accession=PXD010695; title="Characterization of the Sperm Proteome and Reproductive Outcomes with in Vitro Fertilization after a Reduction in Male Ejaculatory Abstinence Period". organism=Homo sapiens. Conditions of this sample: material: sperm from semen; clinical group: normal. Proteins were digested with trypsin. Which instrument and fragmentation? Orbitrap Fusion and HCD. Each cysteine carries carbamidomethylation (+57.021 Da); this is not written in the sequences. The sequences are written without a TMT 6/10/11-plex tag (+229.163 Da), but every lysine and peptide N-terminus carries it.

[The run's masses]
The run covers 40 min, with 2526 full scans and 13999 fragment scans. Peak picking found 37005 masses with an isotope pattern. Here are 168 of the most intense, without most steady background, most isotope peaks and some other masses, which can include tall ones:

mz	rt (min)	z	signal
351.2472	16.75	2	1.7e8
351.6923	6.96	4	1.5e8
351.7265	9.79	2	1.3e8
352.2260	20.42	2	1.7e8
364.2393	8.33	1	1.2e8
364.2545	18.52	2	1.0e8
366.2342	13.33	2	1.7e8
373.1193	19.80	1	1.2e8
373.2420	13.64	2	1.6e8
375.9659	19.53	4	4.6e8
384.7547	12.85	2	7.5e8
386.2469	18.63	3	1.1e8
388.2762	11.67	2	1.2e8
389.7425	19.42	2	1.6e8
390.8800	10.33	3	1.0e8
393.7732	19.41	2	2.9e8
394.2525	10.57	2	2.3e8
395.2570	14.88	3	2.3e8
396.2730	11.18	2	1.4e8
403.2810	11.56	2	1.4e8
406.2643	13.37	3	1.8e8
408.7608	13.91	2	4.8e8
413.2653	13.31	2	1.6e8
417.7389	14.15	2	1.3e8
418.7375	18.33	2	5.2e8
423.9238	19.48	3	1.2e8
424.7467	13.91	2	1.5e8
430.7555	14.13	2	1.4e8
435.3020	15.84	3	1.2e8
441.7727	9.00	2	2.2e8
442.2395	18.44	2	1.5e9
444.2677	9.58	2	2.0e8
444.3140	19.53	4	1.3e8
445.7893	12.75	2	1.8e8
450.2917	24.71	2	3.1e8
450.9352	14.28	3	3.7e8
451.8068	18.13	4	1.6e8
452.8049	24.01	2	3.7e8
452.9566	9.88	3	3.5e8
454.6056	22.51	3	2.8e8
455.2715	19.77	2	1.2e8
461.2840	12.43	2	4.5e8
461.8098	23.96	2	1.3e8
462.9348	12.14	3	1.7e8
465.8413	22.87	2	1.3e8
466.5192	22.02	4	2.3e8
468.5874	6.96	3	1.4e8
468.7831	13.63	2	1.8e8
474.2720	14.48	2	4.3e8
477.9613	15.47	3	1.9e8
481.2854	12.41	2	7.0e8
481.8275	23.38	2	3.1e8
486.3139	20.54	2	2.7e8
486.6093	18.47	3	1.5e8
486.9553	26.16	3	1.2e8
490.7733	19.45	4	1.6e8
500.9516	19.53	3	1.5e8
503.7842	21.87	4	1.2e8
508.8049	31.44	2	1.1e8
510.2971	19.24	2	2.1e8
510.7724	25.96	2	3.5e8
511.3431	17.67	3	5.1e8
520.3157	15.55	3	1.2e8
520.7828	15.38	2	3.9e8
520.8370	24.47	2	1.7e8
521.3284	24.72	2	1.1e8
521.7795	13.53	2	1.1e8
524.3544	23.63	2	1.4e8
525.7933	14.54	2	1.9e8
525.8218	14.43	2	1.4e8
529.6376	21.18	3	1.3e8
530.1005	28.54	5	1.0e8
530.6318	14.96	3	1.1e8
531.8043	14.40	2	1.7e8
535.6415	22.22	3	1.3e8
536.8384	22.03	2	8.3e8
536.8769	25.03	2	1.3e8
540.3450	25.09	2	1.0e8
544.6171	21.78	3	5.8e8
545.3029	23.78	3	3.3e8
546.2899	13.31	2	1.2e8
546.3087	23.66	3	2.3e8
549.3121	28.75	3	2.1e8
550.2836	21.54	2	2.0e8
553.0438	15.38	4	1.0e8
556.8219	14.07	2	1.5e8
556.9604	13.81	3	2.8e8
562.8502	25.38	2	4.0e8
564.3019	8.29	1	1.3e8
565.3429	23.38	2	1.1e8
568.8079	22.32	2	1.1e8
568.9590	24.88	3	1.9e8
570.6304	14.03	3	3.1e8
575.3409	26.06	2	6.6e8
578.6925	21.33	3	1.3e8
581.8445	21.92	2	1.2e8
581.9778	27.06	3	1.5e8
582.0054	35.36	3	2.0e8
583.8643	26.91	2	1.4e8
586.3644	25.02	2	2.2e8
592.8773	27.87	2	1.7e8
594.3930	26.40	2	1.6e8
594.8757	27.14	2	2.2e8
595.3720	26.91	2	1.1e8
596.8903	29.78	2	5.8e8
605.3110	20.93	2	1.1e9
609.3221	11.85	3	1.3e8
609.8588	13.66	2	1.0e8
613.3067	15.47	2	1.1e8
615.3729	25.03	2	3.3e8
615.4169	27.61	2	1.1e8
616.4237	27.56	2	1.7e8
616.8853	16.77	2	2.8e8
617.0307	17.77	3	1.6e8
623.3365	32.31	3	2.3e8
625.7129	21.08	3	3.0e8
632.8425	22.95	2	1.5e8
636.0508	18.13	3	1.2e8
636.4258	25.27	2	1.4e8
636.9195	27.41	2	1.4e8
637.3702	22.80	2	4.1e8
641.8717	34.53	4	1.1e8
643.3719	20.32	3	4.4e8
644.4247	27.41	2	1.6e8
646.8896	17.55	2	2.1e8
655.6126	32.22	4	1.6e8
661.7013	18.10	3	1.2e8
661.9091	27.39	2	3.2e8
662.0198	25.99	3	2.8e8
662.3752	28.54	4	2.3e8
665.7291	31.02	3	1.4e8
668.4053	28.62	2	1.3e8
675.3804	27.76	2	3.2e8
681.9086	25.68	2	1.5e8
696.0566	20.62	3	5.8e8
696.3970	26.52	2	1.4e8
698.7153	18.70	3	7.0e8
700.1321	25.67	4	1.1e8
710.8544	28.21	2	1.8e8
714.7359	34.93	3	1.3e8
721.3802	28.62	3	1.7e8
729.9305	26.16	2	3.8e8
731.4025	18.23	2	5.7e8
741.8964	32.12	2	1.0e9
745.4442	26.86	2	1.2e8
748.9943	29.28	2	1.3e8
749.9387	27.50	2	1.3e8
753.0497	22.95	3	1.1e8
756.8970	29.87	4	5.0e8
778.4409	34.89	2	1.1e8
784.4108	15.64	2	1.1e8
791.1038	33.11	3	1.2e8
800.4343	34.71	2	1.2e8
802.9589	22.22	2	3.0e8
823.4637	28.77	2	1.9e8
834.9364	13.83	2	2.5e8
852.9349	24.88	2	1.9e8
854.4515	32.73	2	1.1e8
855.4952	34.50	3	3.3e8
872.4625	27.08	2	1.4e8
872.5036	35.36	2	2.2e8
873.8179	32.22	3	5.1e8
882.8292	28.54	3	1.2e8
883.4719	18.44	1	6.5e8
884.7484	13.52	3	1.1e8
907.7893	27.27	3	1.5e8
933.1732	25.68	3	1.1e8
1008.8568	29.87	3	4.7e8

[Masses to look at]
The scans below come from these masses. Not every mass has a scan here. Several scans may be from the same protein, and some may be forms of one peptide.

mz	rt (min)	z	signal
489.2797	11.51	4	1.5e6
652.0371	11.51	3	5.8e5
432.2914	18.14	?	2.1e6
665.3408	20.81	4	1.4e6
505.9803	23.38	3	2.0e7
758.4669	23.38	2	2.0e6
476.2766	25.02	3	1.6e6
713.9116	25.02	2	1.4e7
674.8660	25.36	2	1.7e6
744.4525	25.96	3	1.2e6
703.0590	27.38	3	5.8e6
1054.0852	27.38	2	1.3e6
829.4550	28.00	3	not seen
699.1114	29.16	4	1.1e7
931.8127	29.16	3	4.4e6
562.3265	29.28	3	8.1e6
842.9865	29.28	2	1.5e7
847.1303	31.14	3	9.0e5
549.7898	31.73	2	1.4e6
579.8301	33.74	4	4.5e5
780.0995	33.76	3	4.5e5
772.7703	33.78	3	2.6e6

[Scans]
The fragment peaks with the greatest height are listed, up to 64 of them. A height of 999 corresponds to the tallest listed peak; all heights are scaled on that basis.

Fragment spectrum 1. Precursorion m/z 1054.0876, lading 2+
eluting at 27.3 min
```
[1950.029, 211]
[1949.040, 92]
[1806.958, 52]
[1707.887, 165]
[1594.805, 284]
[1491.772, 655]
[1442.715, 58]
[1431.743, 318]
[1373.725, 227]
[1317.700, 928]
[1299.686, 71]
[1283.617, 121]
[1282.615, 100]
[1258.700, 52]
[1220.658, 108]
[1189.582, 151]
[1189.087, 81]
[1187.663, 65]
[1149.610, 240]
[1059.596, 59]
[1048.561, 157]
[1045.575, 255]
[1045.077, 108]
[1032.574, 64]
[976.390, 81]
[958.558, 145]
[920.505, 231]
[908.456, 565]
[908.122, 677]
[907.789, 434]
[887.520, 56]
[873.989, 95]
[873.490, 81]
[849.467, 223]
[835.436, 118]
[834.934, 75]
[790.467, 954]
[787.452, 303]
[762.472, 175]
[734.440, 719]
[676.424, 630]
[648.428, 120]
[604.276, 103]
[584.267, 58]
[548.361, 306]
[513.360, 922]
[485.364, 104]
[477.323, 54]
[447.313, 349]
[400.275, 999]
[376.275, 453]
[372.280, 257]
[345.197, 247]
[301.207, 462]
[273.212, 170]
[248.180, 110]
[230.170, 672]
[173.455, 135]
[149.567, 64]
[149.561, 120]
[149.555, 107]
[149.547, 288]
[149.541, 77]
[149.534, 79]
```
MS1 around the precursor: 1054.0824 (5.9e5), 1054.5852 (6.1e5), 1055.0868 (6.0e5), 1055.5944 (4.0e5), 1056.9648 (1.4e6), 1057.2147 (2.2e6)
Best hit: AVIYNPATQADWTAK (prob. 0.99)
Protein: Myosin-10 (MYH10, P35580)
Annotation: 400.275 (b2+), 790.467 (b5+), 1317.700 (y10+), 513.360 (b3+), 734.440 (y4+), 230.170 (tag ion), 676.424 (b4+), 301.207 (b1+), 376.275 (y1+), 447.313 (y2+), 1431.743 (y11+), 548.361 (y3+), 1594.805 (y12+), 372.280 (a2+), 1045.575 (prec-NH3++), 1149.610 (y8+), 920.505 (y6+), 1373.725 (b11+), 849.467 (y5+), 762.472 (a5+), 273.212 (a1+), 1707.887 (y13+), 1048.561 (y7+), 958.558 (b7+), 648.428 (a4+), 1220.658 (y9+), 1045.077 (prec-H2O++), 485.364 (a3+), 1299.686 (y10-H2O+), 1187.663 (b9+), 1059.596 (b8+), 584.267 (internal-PATQAD), 887.520 (b6+), 1806.958 (y14+), 1258.700 (b10+)

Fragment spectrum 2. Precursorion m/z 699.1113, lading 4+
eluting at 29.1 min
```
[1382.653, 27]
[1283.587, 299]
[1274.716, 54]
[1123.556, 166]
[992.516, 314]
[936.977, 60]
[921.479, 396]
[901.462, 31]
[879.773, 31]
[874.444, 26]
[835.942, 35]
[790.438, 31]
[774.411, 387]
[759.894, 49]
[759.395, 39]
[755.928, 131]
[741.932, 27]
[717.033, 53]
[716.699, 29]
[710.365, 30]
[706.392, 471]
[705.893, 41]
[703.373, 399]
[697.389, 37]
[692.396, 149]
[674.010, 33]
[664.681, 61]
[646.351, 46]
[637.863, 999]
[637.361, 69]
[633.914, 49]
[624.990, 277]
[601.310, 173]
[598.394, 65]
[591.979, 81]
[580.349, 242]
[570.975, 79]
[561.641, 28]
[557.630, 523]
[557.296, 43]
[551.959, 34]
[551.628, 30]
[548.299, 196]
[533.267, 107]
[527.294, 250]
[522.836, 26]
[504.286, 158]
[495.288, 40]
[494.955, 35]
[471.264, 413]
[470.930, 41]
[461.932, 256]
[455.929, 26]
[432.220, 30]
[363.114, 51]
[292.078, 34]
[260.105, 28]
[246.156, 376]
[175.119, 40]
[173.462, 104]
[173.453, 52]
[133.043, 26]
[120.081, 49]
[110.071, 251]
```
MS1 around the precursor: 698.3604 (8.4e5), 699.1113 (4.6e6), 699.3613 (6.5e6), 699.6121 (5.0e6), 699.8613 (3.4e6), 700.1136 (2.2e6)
Best hit: KICALDDHVCMAFAGLTADAR (prob. 0.99)
Protein: Isoform 3 of Proteasome subunit alpha-type 8 (PSMA8, Q8TAA3-5)
Annotation: 637.863 (b7++), 557.630 (b10+++), 706.392 (b8++), 471.264 (b8+++), 703.373 (y7+), 921.479 (y9+), 774.411 (y8+), 246.156 (y2+), 992.516 (y10+), 1283.587 (y12+), 624.990 (b12+++), 110.071 (imm H), 580.349 (b6++), 601.310 (b11+++), 1123.556 (y11+), 504.286 (b9+++), 755.928 (b9++), 533.267 (y5+), 936.977 (b12++), 1274.716 (b7+), 717.033 (b15+++ M+1), 363.114 (internal-CMA), 120.081 (imm F), 646.351 (y6+), 175.119 (y1+), 697.389 (b8-H2O++), 835.942 (b10++), 292.078 (internal-CM), 674.010 (b13+++), 901.462 (b11++), 432.220 (y4+), 716.699 (b15+++), 260.105 (internal-VC), 1382.653 (y13+), 522.836 (b5++), 133.043 (imm C(cam))

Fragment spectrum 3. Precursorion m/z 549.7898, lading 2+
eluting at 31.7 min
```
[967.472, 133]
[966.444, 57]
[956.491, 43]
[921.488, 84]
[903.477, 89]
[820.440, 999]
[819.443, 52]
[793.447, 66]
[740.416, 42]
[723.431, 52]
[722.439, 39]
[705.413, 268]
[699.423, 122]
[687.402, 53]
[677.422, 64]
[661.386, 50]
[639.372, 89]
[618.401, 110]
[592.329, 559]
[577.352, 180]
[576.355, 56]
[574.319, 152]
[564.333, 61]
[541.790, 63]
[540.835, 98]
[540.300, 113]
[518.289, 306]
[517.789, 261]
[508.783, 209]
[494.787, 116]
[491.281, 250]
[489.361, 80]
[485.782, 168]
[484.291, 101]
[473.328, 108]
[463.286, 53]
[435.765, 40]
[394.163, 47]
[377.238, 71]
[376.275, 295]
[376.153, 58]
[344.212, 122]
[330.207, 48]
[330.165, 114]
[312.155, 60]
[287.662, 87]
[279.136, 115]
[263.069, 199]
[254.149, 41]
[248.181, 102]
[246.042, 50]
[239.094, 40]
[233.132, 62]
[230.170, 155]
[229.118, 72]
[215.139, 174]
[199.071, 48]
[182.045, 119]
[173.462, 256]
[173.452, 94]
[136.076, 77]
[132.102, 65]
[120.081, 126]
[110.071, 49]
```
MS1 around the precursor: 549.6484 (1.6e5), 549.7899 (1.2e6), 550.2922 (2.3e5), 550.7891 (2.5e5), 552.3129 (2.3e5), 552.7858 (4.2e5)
Best hit: NFTLDM[+15.9949]I (prob. 0.99)
Protein: RNA-binding protein RO60 (RO60, P10155)
Annotation: 820.440 (b5+), 592.329 (b3+), 518.289 (prec-CH4SO++ M+1), 705.413 (b4+), 517.789 (prec-CH4SO++), 491.281 (b2+), 215.139 (y2-CH4SO+), 230.170 (tag ion), 574.319 (b3-H2O+), 967.472 (b6+), 120.081 (imm F), 344.212 (b1+), 279.136 (y2+), 330.165 (y3-CH4SO+), 903.477 (b6-CH4SO+), 132.102 (y1+), 677.422 (a4+), 564.333 (a3+), 376.153 (y3-H2O+), 687.402 (b4-H2O+), 463.286 (a2+), 394.163 (y3+)

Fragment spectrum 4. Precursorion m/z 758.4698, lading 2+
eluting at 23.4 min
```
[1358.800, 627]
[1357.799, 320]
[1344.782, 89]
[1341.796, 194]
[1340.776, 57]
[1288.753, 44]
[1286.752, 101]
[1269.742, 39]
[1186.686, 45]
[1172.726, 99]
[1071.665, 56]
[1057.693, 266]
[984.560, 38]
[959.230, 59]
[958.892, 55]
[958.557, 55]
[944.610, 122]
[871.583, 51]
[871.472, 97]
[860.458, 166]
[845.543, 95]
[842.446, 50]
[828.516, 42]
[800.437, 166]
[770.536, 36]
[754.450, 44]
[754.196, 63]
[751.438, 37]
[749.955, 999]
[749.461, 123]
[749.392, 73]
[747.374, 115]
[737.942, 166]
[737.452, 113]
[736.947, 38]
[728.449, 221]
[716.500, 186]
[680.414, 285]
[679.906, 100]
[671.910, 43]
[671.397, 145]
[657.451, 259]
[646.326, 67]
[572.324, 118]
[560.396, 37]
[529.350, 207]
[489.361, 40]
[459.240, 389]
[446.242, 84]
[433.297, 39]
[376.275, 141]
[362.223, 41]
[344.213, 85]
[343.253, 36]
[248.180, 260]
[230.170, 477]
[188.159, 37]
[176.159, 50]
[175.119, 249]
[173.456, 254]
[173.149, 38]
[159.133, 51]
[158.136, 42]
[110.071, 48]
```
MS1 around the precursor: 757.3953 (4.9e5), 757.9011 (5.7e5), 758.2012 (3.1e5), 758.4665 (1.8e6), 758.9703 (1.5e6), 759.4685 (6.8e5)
Best hit: NDLVEALKR (prob. 0.99)
Protein: F-actin-capping protein subunit beta (CAPZB, P47756)
Annotation: 749.955 (prec-NH3++), 230.170 (tag ion), 459.240 (b2+), 1057.693 (y7+), 175.119 (y1+), 529.350 (y7++), 716.500 (y4+), 800.437 (b5+), 671.397 (b4+), 749.461 (prec-H2O++), 944.610 (y6+), 572.324 (b3+), 1172.726 (y8+), 871.472 (b6+), 845.543 (y5+), 344.213 (b1+), 828.516 (y5-NH3+), 984.560 (b7+)

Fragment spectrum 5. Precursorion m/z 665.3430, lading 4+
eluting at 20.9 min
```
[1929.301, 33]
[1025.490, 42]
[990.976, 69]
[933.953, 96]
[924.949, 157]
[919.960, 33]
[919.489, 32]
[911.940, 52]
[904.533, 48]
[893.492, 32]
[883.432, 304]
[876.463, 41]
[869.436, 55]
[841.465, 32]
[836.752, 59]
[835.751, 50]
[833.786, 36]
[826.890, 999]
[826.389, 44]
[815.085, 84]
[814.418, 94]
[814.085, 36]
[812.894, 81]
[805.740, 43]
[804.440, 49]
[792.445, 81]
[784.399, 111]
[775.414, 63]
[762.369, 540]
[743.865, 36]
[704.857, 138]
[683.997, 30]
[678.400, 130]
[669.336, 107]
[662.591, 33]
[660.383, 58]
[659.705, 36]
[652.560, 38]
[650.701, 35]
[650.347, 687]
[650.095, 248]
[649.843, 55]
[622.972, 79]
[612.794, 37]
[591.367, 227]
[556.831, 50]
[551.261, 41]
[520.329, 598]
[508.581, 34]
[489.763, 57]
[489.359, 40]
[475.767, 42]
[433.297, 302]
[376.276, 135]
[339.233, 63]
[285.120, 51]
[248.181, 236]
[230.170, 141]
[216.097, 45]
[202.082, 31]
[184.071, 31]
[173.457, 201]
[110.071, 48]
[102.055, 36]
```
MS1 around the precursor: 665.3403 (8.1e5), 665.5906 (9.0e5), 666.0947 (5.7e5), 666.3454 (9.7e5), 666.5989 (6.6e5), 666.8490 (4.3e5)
Best hit: HAEQERDELADEITNSASGK (prob. 0.99)
Protein: Myosin-10 (MYH10, P35580)
Annotation: 826.890 (b12++), 520.329 (y3+), 762.369 (b11++), 883.432 (b13++), 433.297 (y2+), 591.367 (y4+), 924.949 (b14-H2O++), 230.170 (tag ion), 704.857 (b10++), 376.276 (y1+), 678.400 (y5+), 669.336 (b9++), 933.953 (b14++), 792.445 (y6+), 622.972 (b14+++), 990.976 (b15++), 339.233 (a1+), 775.414 (y6-NH3+), 660.383 (y5-H2O+), 110.071 (imm H), 216.097 (internal-TN), 1025.490 (b16-H2O++), 876.463 (y7-NH3+), 612.794 (b8++), 102.055 (imm E), 508.581 (b11+++), 893.492 (y7+), 184.071 (internal-NS-H2O), 202.082 (internal-NS)

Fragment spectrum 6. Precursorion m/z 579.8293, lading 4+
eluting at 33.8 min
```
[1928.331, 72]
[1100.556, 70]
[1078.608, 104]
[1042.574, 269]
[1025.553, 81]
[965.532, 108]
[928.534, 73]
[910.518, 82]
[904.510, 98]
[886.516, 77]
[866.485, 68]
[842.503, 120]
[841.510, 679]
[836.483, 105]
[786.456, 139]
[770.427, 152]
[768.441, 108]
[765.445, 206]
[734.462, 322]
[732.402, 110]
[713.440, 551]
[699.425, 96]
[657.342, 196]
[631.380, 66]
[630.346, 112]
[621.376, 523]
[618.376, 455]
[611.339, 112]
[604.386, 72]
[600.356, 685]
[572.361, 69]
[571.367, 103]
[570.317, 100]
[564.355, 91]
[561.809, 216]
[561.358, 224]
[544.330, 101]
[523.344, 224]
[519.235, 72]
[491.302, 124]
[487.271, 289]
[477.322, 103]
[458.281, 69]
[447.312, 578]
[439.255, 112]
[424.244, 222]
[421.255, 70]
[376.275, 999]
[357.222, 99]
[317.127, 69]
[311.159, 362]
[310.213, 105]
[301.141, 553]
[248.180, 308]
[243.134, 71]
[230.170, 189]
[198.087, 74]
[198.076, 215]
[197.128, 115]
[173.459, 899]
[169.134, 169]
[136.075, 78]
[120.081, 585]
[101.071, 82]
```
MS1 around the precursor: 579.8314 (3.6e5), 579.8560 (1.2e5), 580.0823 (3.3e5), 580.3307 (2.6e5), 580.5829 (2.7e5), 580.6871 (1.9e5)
Best hit: EQLLQSNPVLEAFGNAK (prob. 0.99)
Protein: Unconventional myosin-Ib (MYO1B, O43795) (or a close relative)
Annotation: 376.275 (y1+), 600.356 (b3+), 120.081 (imm F), 447.312 (y2+), 713.440 (b4+), 618.376 (y4+), 487.271 (b2+), 1042.574 (b7+), 561.358 (y3+), 765.445 (y5+), 230.170 (tag ion), 169.134 (internal-PV-CO), 197.128 (internal-PV), 439.255 (internal-PVLE), 965.532 (y7+), 836.483 (y6+), 310.213 (internal-PVL), 1078.608 (y8+), 544.330 (y3-NH3+), 910.518 (b6-H2O+), 101.071 (imm Q), 1025.553 (b7-NH3+), 928.534 (b6+), 243.134 (internal-LE), 572.361 (a3+)
Another precursor seems to contribute: EVLQSLPLTEIIR, charge 3, m/z 580.69; its peaks: 458.281 (b2+), 571.367 (b3+), 631.380 (y5+), 699.425 (b4+), 786.456 (b5+), 841.510 (y7+)

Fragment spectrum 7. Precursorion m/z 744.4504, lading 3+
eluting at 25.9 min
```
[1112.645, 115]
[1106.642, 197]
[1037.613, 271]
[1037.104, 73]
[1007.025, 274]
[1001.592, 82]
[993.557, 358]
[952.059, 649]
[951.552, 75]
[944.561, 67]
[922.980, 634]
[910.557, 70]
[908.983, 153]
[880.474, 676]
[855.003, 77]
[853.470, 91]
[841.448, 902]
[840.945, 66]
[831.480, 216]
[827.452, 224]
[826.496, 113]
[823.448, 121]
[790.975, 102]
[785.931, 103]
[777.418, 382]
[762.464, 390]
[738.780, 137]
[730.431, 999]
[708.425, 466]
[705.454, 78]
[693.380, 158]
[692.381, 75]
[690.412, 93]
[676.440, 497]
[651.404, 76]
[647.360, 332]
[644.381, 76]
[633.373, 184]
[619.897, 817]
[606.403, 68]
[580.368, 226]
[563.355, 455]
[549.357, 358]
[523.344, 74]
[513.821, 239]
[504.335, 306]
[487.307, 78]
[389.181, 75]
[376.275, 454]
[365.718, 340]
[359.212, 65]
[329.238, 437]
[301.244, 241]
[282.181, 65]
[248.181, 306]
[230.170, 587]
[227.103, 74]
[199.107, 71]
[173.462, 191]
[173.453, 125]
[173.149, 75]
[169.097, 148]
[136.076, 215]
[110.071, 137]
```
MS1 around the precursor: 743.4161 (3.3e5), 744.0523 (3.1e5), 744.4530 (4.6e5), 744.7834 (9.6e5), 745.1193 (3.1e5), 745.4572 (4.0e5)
Best hit: VPKENVLIGDGAGFK (prob. 0.99)
Protein: Medium-chain specific acyl-CoA dehydrogenase, mitochondrial (ACADM, P11310)
Annotation: 619.897 (b7++), 880.474 (y7+), 952.059 (y14++), 230.170 (tag ion), 676.440 (b8++), 708.425 (y5+), 563.355 (b6++), 376.275 (y1+), 329.238 (b1+), 762.464 (b10++), 993.557 (y8+), 301.244 (a1+), 513.821 (b5++), 580.368 (y3+), 1106.642 (y9+), 738.780 (prec-NH3+++), 823.448 (y6+), 826.496 (b12++), 790.975 (b11++), 487.307 (internal-KE), 855.003 (b13++), 651.404 (y4+), 523.344 (y2+), 910.557 (internal-PKENVL)

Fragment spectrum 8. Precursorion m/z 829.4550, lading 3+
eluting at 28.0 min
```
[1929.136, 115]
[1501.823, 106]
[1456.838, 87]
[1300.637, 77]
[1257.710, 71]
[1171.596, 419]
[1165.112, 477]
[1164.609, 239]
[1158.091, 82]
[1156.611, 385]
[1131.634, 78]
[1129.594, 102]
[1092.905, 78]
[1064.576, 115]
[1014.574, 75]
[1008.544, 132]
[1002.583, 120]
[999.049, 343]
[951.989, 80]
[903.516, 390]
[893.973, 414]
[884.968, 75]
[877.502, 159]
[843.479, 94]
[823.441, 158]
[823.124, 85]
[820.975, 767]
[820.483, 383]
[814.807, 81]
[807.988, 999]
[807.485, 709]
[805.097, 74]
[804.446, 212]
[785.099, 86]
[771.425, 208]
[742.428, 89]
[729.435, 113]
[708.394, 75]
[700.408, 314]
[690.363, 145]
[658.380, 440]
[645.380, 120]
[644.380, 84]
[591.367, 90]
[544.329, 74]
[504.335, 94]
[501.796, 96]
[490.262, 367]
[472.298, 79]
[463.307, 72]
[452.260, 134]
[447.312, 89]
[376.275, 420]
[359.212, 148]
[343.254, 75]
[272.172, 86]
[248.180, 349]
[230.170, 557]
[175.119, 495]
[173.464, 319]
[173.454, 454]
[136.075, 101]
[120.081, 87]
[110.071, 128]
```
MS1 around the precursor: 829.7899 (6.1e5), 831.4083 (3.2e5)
Best hit: ELLDEKEPEVLQDSLDR (prob. 0.99)
Protein: NBPF family member NBPF9 (NBPF9, P0DPF3) (or a close relative)
Annotation: 230.170 (tag ion), 175.119 (y1+), 658.380 (b7++), 1171.596 (y10+), 893.973 (y13++), 1156.611 (b16++), 490.262 (y4+), 999.049 (b13++), 700.408 (b4+), 771.425 (b9++), 877.502 (b11++), 823.441 (prec-H2O+++), 359.212 (b1+), 1064.576 (y16++), 472.298 (b2+), 1300.637 (y11+), 884.968 (y13-H2O++)

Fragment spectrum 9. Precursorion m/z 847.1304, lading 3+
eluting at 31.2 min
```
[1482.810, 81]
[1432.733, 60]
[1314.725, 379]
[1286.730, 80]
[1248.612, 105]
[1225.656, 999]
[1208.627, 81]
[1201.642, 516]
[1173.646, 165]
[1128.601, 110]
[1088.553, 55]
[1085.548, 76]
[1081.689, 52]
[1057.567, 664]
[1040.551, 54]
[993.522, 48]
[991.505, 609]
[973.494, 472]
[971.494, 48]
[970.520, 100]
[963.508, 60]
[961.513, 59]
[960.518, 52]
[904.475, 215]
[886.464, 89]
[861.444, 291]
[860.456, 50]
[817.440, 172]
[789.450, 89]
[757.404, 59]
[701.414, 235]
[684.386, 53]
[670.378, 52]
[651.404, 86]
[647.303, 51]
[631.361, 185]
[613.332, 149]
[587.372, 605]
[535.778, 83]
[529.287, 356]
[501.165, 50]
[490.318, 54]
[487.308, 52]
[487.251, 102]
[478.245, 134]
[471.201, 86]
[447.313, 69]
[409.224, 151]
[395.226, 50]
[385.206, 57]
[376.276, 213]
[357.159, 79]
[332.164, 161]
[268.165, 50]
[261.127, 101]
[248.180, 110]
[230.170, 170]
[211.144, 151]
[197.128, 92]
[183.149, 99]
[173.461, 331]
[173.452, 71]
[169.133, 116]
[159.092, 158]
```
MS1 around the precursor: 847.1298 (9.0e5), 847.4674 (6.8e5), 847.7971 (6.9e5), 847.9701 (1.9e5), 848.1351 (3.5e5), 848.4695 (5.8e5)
Best hit: GLSSGWSSPLLPAPVCNPNK (prob. 0.99)
Protein: PAS domain-containing serine/threonine-protein kinase (PASK, Q96RG2)
Annotation: 1225.656 (y9+), 1057.567 (y7+), 991.505 (b8+), 587.372 (y3+), 1201.642 (b10+), 973.494 (b8-H2O+), 1314.725 (b11+), 529.287 (y7++), 861.444 (y5+), 701.414 (y4+), 904.475 (b7+), 376.276 (y1+), 631.361 (b5+), 817.440 (b6+), 230.170 (tag ion), 1173.646 (a10+), 159.092 (imm W), 211.144 (internal-PL), 613.332 (y9++), 169.133 (internal-PV-CO), 1128.601 (y8+), 183.149 (internal-PL-CO), 197.128 (internal-PV), 886.464 (b7-H2O+), 789.450 (a6+), 471.201 (internal-PVCN), 1208.627 (y9-NH3+), 1482.810 (b13+), 1286.730 (a11+), 357.159 (internal-PVC), 963.508 (a8+), 961.513 (y6+ M+1), 385.206 (internal-SSPL), 1088.553 (b9+), 490.318 (y2+), 684.386 (y4-NH3+), 487.308 (b3+), 960.518 (y6+), 268.165 (internal-APV)

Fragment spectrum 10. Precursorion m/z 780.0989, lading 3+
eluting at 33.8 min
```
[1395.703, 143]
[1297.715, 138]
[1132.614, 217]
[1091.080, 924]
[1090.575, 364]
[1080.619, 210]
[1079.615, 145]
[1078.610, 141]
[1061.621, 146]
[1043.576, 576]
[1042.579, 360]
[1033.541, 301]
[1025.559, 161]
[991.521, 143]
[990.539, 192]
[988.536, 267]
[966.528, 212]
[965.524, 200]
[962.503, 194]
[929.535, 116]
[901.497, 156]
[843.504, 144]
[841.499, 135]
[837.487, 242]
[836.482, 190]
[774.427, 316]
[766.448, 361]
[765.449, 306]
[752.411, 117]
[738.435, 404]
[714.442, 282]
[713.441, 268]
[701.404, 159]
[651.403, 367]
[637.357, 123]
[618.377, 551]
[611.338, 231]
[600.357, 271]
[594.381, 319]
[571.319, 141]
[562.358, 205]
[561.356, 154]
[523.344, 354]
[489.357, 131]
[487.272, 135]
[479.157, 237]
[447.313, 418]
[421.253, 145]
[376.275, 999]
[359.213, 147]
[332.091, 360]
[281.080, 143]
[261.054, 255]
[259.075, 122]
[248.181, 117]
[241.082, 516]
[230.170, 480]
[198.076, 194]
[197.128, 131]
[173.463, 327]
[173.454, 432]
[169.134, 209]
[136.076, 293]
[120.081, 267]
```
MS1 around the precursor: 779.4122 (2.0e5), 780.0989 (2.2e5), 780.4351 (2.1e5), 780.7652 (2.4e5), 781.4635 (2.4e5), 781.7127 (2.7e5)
Best hit: not identified

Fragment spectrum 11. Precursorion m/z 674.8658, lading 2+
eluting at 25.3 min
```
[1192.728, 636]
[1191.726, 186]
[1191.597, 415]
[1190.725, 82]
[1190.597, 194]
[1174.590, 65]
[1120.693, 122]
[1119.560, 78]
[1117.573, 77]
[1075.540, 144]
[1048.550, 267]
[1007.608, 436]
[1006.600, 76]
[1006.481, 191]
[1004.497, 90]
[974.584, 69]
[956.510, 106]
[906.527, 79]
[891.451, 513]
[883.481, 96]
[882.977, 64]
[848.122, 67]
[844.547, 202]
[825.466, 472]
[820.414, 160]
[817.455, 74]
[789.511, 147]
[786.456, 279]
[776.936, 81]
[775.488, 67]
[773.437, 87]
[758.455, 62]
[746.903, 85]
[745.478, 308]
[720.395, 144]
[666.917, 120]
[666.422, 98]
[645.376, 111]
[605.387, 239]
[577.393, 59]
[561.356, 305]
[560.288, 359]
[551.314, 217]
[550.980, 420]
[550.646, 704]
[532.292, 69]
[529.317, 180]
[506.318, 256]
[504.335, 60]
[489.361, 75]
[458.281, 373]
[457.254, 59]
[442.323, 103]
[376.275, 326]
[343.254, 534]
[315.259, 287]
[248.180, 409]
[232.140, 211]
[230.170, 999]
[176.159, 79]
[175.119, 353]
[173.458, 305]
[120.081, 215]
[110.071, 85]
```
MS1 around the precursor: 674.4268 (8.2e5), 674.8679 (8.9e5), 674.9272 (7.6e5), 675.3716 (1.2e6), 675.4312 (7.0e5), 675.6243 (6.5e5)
Best hit: LDAPFCAAVR (prob. 0.99)
Protein: von Willebrand factor A domain-containing protein 5B2 (VWA5B2, Q8N398)
Annotation: 230.170 (tag ion), 343.254 (b1+), 891.451 (y8+), 458.281 (b2+), 175.119 (y1+), 315.259 (a1+), 120.081 (imm F), 1006.481 (y9+), 529.317 (b3+), 820.414 (y7+), 1075.540 (b8+), 1004.497 (b7+), 773.437 (b5+)

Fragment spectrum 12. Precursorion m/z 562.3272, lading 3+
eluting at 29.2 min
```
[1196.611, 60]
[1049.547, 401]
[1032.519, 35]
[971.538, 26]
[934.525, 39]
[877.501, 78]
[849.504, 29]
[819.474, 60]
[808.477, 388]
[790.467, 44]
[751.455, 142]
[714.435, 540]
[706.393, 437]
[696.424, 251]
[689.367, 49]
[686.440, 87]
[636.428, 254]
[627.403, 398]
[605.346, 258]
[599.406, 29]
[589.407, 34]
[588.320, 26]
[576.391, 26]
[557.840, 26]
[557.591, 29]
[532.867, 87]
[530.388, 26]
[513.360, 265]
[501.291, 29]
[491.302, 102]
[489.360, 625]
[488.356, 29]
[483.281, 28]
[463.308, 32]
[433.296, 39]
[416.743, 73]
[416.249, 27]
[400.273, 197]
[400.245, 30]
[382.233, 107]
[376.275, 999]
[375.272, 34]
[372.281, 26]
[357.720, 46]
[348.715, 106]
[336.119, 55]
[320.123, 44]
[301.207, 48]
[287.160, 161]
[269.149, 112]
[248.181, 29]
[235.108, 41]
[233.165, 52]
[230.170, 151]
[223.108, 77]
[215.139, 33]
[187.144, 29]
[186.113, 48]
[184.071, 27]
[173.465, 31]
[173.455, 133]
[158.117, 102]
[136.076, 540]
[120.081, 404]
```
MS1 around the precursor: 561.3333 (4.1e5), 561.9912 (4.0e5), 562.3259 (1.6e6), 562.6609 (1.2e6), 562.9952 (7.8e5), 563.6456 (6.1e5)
Best hit: AVLNSYGDFIK (prob. 0.99)
Protein: EF-hand domain-containing family member C2 (EFHC2, Q5JST6)
Annotation: 376.275 (y1+), 489.360 (y2+), 714.435 (b5+), 136.076 (imm Y), 120.081 (imm F), 1049.547 (b8+), 627.403 (b4+), 808.477 (y5+), 513.360 (b3+), 636.428 (y3+), 696.424 (b5-H2O+), 400.273 (b2+), 230.170 (tag ion), 751.455 (y4+), 686.440 (a5+), 877.501 (b6+), 1196.611 (b9+), 336.119 (internal-YGD), 301.207 (b1+), 790.467 (y5-H2O+), 320.123 (internal-GDF), 934.525 (b7+), 1032.519 (b8-NH3+), 599.406 (a4+), 849.504 (a6+), 372.281 (a2+), 971.538 (y6+)

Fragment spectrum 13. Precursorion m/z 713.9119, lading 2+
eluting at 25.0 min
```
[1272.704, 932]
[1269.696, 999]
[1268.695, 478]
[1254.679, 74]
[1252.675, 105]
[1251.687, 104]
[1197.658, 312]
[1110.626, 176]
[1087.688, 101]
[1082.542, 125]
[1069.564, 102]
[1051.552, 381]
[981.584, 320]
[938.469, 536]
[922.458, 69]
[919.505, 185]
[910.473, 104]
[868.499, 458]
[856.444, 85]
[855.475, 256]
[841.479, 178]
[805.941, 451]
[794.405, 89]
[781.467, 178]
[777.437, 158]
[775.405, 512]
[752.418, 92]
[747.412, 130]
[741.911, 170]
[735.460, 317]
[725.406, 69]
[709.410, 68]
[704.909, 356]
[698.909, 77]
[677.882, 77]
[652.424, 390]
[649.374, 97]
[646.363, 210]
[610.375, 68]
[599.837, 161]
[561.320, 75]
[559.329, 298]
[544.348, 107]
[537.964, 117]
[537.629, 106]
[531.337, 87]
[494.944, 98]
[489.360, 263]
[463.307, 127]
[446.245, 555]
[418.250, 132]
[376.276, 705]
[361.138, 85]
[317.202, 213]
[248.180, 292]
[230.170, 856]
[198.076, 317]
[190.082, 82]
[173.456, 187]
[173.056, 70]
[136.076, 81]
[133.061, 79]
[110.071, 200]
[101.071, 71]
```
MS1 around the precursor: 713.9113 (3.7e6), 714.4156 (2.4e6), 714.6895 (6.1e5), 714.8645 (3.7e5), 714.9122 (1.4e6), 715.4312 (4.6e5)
Best hit: SELSEYIK (prob. 0.99)
Protein: EF-hand domain-containing family member C2 (EFHC2, Q5JST6)
Annotation: 230.170 (tag ion), 376.276 (y1+), 446.245 (b2+), 938.469 (b6+), 775.405 (b5+), 868.499 (y5+), 652.424 (y3+), 1051.552 (b7+), 704.909 (prec-H2O++), 981.584 (y6+), 559.329 (b3+), 489.360 (y2+), 317.202 (b1+), 646.363 (b4+), 781.467 (y4+), 1110.626 (y7+), 418.250 (a2+), 747.412 (a5+), 910.473 (a6+), 531.337 (a3+), 136.076 (imm Y)

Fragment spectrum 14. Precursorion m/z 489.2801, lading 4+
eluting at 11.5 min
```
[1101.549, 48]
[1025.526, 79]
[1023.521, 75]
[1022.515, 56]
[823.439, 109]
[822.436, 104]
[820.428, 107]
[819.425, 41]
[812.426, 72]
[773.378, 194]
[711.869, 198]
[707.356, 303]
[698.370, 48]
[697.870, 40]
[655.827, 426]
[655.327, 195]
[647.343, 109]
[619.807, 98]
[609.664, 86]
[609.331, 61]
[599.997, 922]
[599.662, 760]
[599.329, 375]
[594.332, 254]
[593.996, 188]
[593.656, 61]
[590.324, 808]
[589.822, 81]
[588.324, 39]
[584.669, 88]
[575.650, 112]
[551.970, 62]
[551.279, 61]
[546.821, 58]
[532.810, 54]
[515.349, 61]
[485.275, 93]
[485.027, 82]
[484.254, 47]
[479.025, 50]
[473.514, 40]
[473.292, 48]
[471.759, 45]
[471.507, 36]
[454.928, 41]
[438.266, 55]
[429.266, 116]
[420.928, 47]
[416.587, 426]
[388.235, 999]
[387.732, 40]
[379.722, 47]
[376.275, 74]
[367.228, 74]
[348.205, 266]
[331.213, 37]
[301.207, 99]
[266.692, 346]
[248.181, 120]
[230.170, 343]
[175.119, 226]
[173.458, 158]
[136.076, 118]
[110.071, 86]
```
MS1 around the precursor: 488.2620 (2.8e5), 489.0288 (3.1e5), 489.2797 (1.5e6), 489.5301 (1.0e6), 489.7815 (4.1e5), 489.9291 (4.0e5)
Best hit: AQYDKDNEKR (prob. 0.99)
Protein: Protein FAM228B (FAM228B, P0C875)
Annotation: 388.235 (y4++), 590.324 (b6++), 416.587 (y6+++), 266.692 (y2++), 230.170 (tag ion), 707.356 (b4+), 594.332 (b9+++ M+1), 175.119 (y1+), 711.869 (b8++), 593.996 (b9+++), 136.076 (imm Y), 429.266 (b2+), 647.343 (b7++), 301.207 (b1+), 485.275 (prec-NH3++++ M+1), 485.027 (prec-NH3++++), 551.970 (y9+++), 515.349 (y2-NH3+), 532.810 (b5++), 473.292 (internal-DK), 379.722 (y4-NH3++), 454.928 (y7+++), 331.213 (y3++)

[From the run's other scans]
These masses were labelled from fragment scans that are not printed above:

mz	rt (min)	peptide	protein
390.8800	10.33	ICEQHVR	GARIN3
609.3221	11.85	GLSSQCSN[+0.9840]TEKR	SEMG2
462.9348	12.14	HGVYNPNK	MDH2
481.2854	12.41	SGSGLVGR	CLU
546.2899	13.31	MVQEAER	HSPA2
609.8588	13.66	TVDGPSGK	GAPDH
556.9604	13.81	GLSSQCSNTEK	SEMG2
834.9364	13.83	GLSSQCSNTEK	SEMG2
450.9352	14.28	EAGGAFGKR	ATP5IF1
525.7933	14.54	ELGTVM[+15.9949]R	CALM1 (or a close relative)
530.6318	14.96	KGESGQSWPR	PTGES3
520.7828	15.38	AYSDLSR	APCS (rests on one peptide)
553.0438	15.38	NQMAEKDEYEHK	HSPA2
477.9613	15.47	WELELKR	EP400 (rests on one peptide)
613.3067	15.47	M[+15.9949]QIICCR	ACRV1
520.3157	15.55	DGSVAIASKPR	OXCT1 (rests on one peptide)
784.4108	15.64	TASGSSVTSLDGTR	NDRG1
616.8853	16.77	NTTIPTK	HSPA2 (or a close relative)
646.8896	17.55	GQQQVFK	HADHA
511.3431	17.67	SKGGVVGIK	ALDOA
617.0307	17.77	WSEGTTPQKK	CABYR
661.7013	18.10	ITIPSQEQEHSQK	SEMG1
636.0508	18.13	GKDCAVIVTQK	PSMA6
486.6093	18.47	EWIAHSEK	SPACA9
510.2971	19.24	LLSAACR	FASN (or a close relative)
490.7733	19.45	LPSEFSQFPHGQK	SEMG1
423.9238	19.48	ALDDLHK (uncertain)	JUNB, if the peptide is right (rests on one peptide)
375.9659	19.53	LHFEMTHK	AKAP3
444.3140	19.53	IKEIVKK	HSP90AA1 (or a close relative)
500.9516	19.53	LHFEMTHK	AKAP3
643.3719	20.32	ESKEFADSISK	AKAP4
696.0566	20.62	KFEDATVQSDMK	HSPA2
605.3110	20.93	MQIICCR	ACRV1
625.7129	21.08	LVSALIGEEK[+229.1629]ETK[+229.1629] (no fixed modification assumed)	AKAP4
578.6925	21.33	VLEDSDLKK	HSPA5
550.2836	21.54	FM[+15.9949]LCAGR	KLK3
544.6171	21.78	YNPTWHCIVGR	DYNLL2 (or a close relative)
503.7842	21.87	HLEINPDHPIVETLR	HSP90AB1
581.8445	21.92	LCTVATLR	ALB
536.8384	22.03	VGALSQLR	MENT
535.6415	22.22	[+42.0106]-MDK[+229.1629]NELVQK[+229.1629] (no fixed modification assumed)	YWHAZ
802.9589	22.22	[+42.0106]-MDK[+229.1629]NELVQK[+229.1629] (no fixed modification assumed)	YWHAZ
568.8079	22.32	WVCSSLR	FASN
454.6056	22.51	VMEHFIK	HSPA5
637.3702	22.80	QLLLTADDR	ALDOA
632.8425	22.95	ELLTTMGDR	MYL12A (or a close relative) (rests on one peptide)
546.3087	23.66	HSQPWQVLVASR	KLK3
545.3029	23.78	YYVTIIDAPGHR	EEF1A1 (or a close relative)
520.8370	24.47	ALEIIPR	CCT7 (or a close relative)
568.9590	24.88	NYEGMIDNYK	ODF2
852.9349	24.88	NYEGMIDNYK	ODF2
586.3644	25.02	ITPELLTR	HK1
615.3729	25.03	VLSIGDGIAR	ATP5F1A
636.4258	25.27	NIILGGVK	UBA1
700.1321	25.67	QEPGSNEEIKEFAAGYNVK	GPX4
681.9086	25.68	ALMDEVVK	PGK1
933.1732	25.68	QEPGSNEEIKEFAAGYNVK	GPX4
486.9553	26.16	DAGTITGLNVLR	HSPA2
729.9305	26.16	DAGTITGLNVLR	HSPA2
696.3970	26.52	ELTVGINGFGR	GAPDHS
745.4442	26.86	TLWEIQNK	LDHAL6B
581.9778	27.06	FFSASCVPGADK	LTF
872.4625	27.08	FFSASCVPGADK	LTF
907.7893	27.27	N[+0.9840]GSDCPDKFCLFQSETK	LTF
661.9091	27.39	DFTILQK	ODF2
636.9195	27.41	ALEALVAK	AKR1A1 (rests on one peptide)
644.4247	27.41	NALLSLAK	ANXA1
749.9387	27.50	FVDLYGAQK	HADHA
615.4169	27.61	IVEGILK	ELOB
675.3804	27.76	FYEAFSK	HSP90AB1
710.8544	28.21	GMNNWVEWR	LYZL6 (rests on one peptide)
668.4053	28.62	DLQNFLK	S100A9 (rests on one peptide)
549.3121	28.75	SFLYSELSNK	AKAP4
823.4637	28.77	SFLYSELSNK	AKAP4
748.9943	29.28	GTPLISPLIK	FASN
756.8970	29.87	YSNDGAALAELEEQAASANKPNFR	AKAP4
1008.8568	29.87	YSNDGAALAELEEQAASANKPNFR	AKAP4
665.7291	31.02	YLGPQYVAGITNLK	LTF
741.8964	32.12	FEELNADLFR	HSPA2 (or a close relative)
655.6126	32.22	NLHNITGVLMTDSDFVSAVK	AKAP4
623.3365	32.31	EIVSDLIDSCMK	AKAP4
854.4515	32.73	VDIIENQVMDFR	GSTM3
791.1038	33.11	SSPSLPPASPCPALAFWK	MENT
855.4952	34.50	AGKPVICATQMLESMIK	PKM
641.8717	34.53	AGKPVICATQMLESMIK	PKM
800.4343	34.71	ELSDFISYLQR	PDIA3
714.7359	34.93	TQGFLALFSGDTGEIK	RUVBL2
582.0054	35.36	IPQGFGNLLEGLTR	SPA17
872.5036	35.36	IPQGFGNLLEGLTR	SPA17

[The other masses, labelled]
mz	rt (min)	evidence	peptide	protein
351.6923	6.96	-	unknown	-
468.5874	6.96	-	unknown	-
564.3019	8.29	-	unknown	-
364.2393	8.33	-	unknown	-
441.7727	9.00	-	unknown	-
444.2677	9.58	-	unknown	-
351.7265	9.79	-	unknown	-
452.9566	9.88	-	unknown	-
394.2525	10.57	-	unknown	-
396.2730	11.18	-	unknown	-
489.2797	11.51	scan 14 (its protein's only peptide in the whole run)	AQYDKDNEKR	FAM228B (rests on one peptide)
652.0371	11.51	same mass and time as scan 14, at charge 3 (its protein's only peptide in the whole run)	AQYDKDNEKR	FAM228B (rests on one peptide)
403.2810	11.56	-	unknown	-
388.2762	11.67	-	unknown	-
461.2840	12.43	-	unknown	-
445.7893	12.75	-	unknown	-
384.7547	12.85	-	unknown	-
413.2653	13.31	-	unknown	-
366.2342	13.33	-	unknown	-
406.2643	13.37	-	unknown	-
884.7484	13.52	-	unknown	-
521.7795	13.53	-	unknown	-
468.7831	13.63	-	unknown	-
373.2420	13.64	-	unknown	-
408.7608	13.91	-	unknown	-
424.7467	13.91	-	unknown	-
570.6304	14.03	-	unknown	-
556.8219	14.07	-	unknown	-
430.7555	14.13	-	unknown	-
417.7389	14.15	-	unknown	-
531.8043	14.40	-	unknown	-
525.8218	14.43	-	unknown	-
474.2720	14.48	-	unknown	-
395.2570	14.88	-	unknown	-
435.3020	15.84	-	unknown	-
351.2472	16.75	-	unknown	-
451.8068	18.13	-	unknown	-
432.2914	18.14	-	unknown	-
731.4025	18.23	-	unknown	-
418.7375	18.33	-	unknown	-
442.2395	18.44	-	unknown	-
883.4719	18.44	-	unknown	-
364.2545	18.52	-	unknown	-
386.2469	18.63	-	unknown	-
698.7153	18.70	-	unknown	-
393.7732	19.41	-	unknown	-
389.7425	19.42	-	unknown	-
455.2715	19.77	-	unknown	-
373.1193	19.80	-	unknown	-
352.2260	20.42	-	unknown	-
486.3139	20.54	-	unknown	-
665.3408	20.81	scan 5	HAEQERDELADEITNSASGK	MYH10
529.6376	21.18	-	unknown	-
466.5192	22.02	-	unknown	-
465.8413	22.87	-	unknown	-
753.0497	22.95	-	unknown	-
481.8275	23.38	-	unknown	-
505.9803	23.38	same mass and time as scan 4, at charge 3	NDLVEALKR	CAPZB
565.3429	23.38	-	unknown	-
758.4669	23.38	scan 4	NDLVEALKR	CAPZB
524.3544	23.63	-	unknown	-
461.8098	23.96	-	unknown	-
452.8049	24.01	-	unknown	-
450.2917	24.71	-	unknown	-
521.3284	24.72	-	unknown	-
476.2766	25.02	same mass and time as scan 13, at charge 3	SELSEYIK	EFHC2
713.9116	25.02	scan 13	SELSEYIK	EFHC2
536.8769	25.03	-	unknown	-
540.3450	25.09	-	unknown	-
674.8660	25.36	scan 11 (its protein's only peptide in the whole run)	LDAPFCAAVR	VWA5B2 (rests on one peptide)
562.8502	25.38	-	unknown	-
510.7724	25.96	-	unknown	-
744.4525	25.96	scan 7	VPKENVLIGDGAGFK	ACADM
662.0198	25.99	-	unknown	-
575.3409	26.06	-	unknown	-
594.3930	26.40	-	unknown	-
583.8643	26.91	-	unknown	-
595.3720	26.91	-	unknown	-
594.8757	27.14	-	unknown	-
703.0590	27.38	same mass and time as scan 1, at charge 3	AVIYNPATQADWTAK	MYH10
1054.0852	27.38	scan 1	AVIYNPATQADWTAK	MYH10
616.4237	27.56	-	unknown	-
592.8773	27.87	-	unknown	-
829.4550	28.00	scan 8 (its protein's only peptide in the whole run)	ELLDEKEPEVLQDSLDR	NBPF9 (or a close relative) (rests on one peptide)
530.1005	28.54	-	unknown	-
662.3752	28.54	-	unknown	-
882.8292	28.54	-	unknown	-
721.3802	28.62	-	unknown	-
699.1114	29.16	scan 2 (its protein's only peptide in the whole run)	KICALDDHVCMAFAGLTADAR	PSMA8 (rests on one peptide)
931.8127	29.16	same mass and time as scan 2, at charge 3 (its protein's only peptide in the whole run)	KICALDDHVCMAFAGLTADAR	PSMA8 (rests on one peptide)
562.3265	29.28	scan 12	AVLNSYGDFIK	EFHC2
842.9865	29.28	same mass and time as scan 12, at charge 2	AVLNSYGDFIK	EFHC2
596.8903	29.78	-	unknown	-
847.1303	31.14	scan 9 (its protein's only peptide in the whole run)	GLSSGWSSPLLPAPVCNPNK	PASK (rests on one peptide)
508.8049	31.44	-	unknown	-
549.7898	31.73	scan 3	NFTLDM[+15.9949]I	RO60
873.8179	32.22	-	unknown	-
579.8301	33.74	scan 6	EQLLQSNPVLEAFGNAK	MYO1B (or a close relative)
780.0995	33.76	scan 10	unknown	-
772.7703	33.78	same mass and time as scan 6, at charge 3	EQLLQSNPVLEAFGNAK	MYO1B (or a close relative)
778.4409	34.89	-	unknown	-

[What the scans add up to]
- Scans 1 and 5: 2 peptides of Myosin-10 (MYH10, P35580). These scans cover residues 19-33 and 1705-1724 of its 1976 residues.
- Scans 12 and 13: 2 peptides of EF-hand domain-containing family member C2 (EFHC2, Q5JST6). These scans cover residues 302-312 and 497-504 of its 749 residues.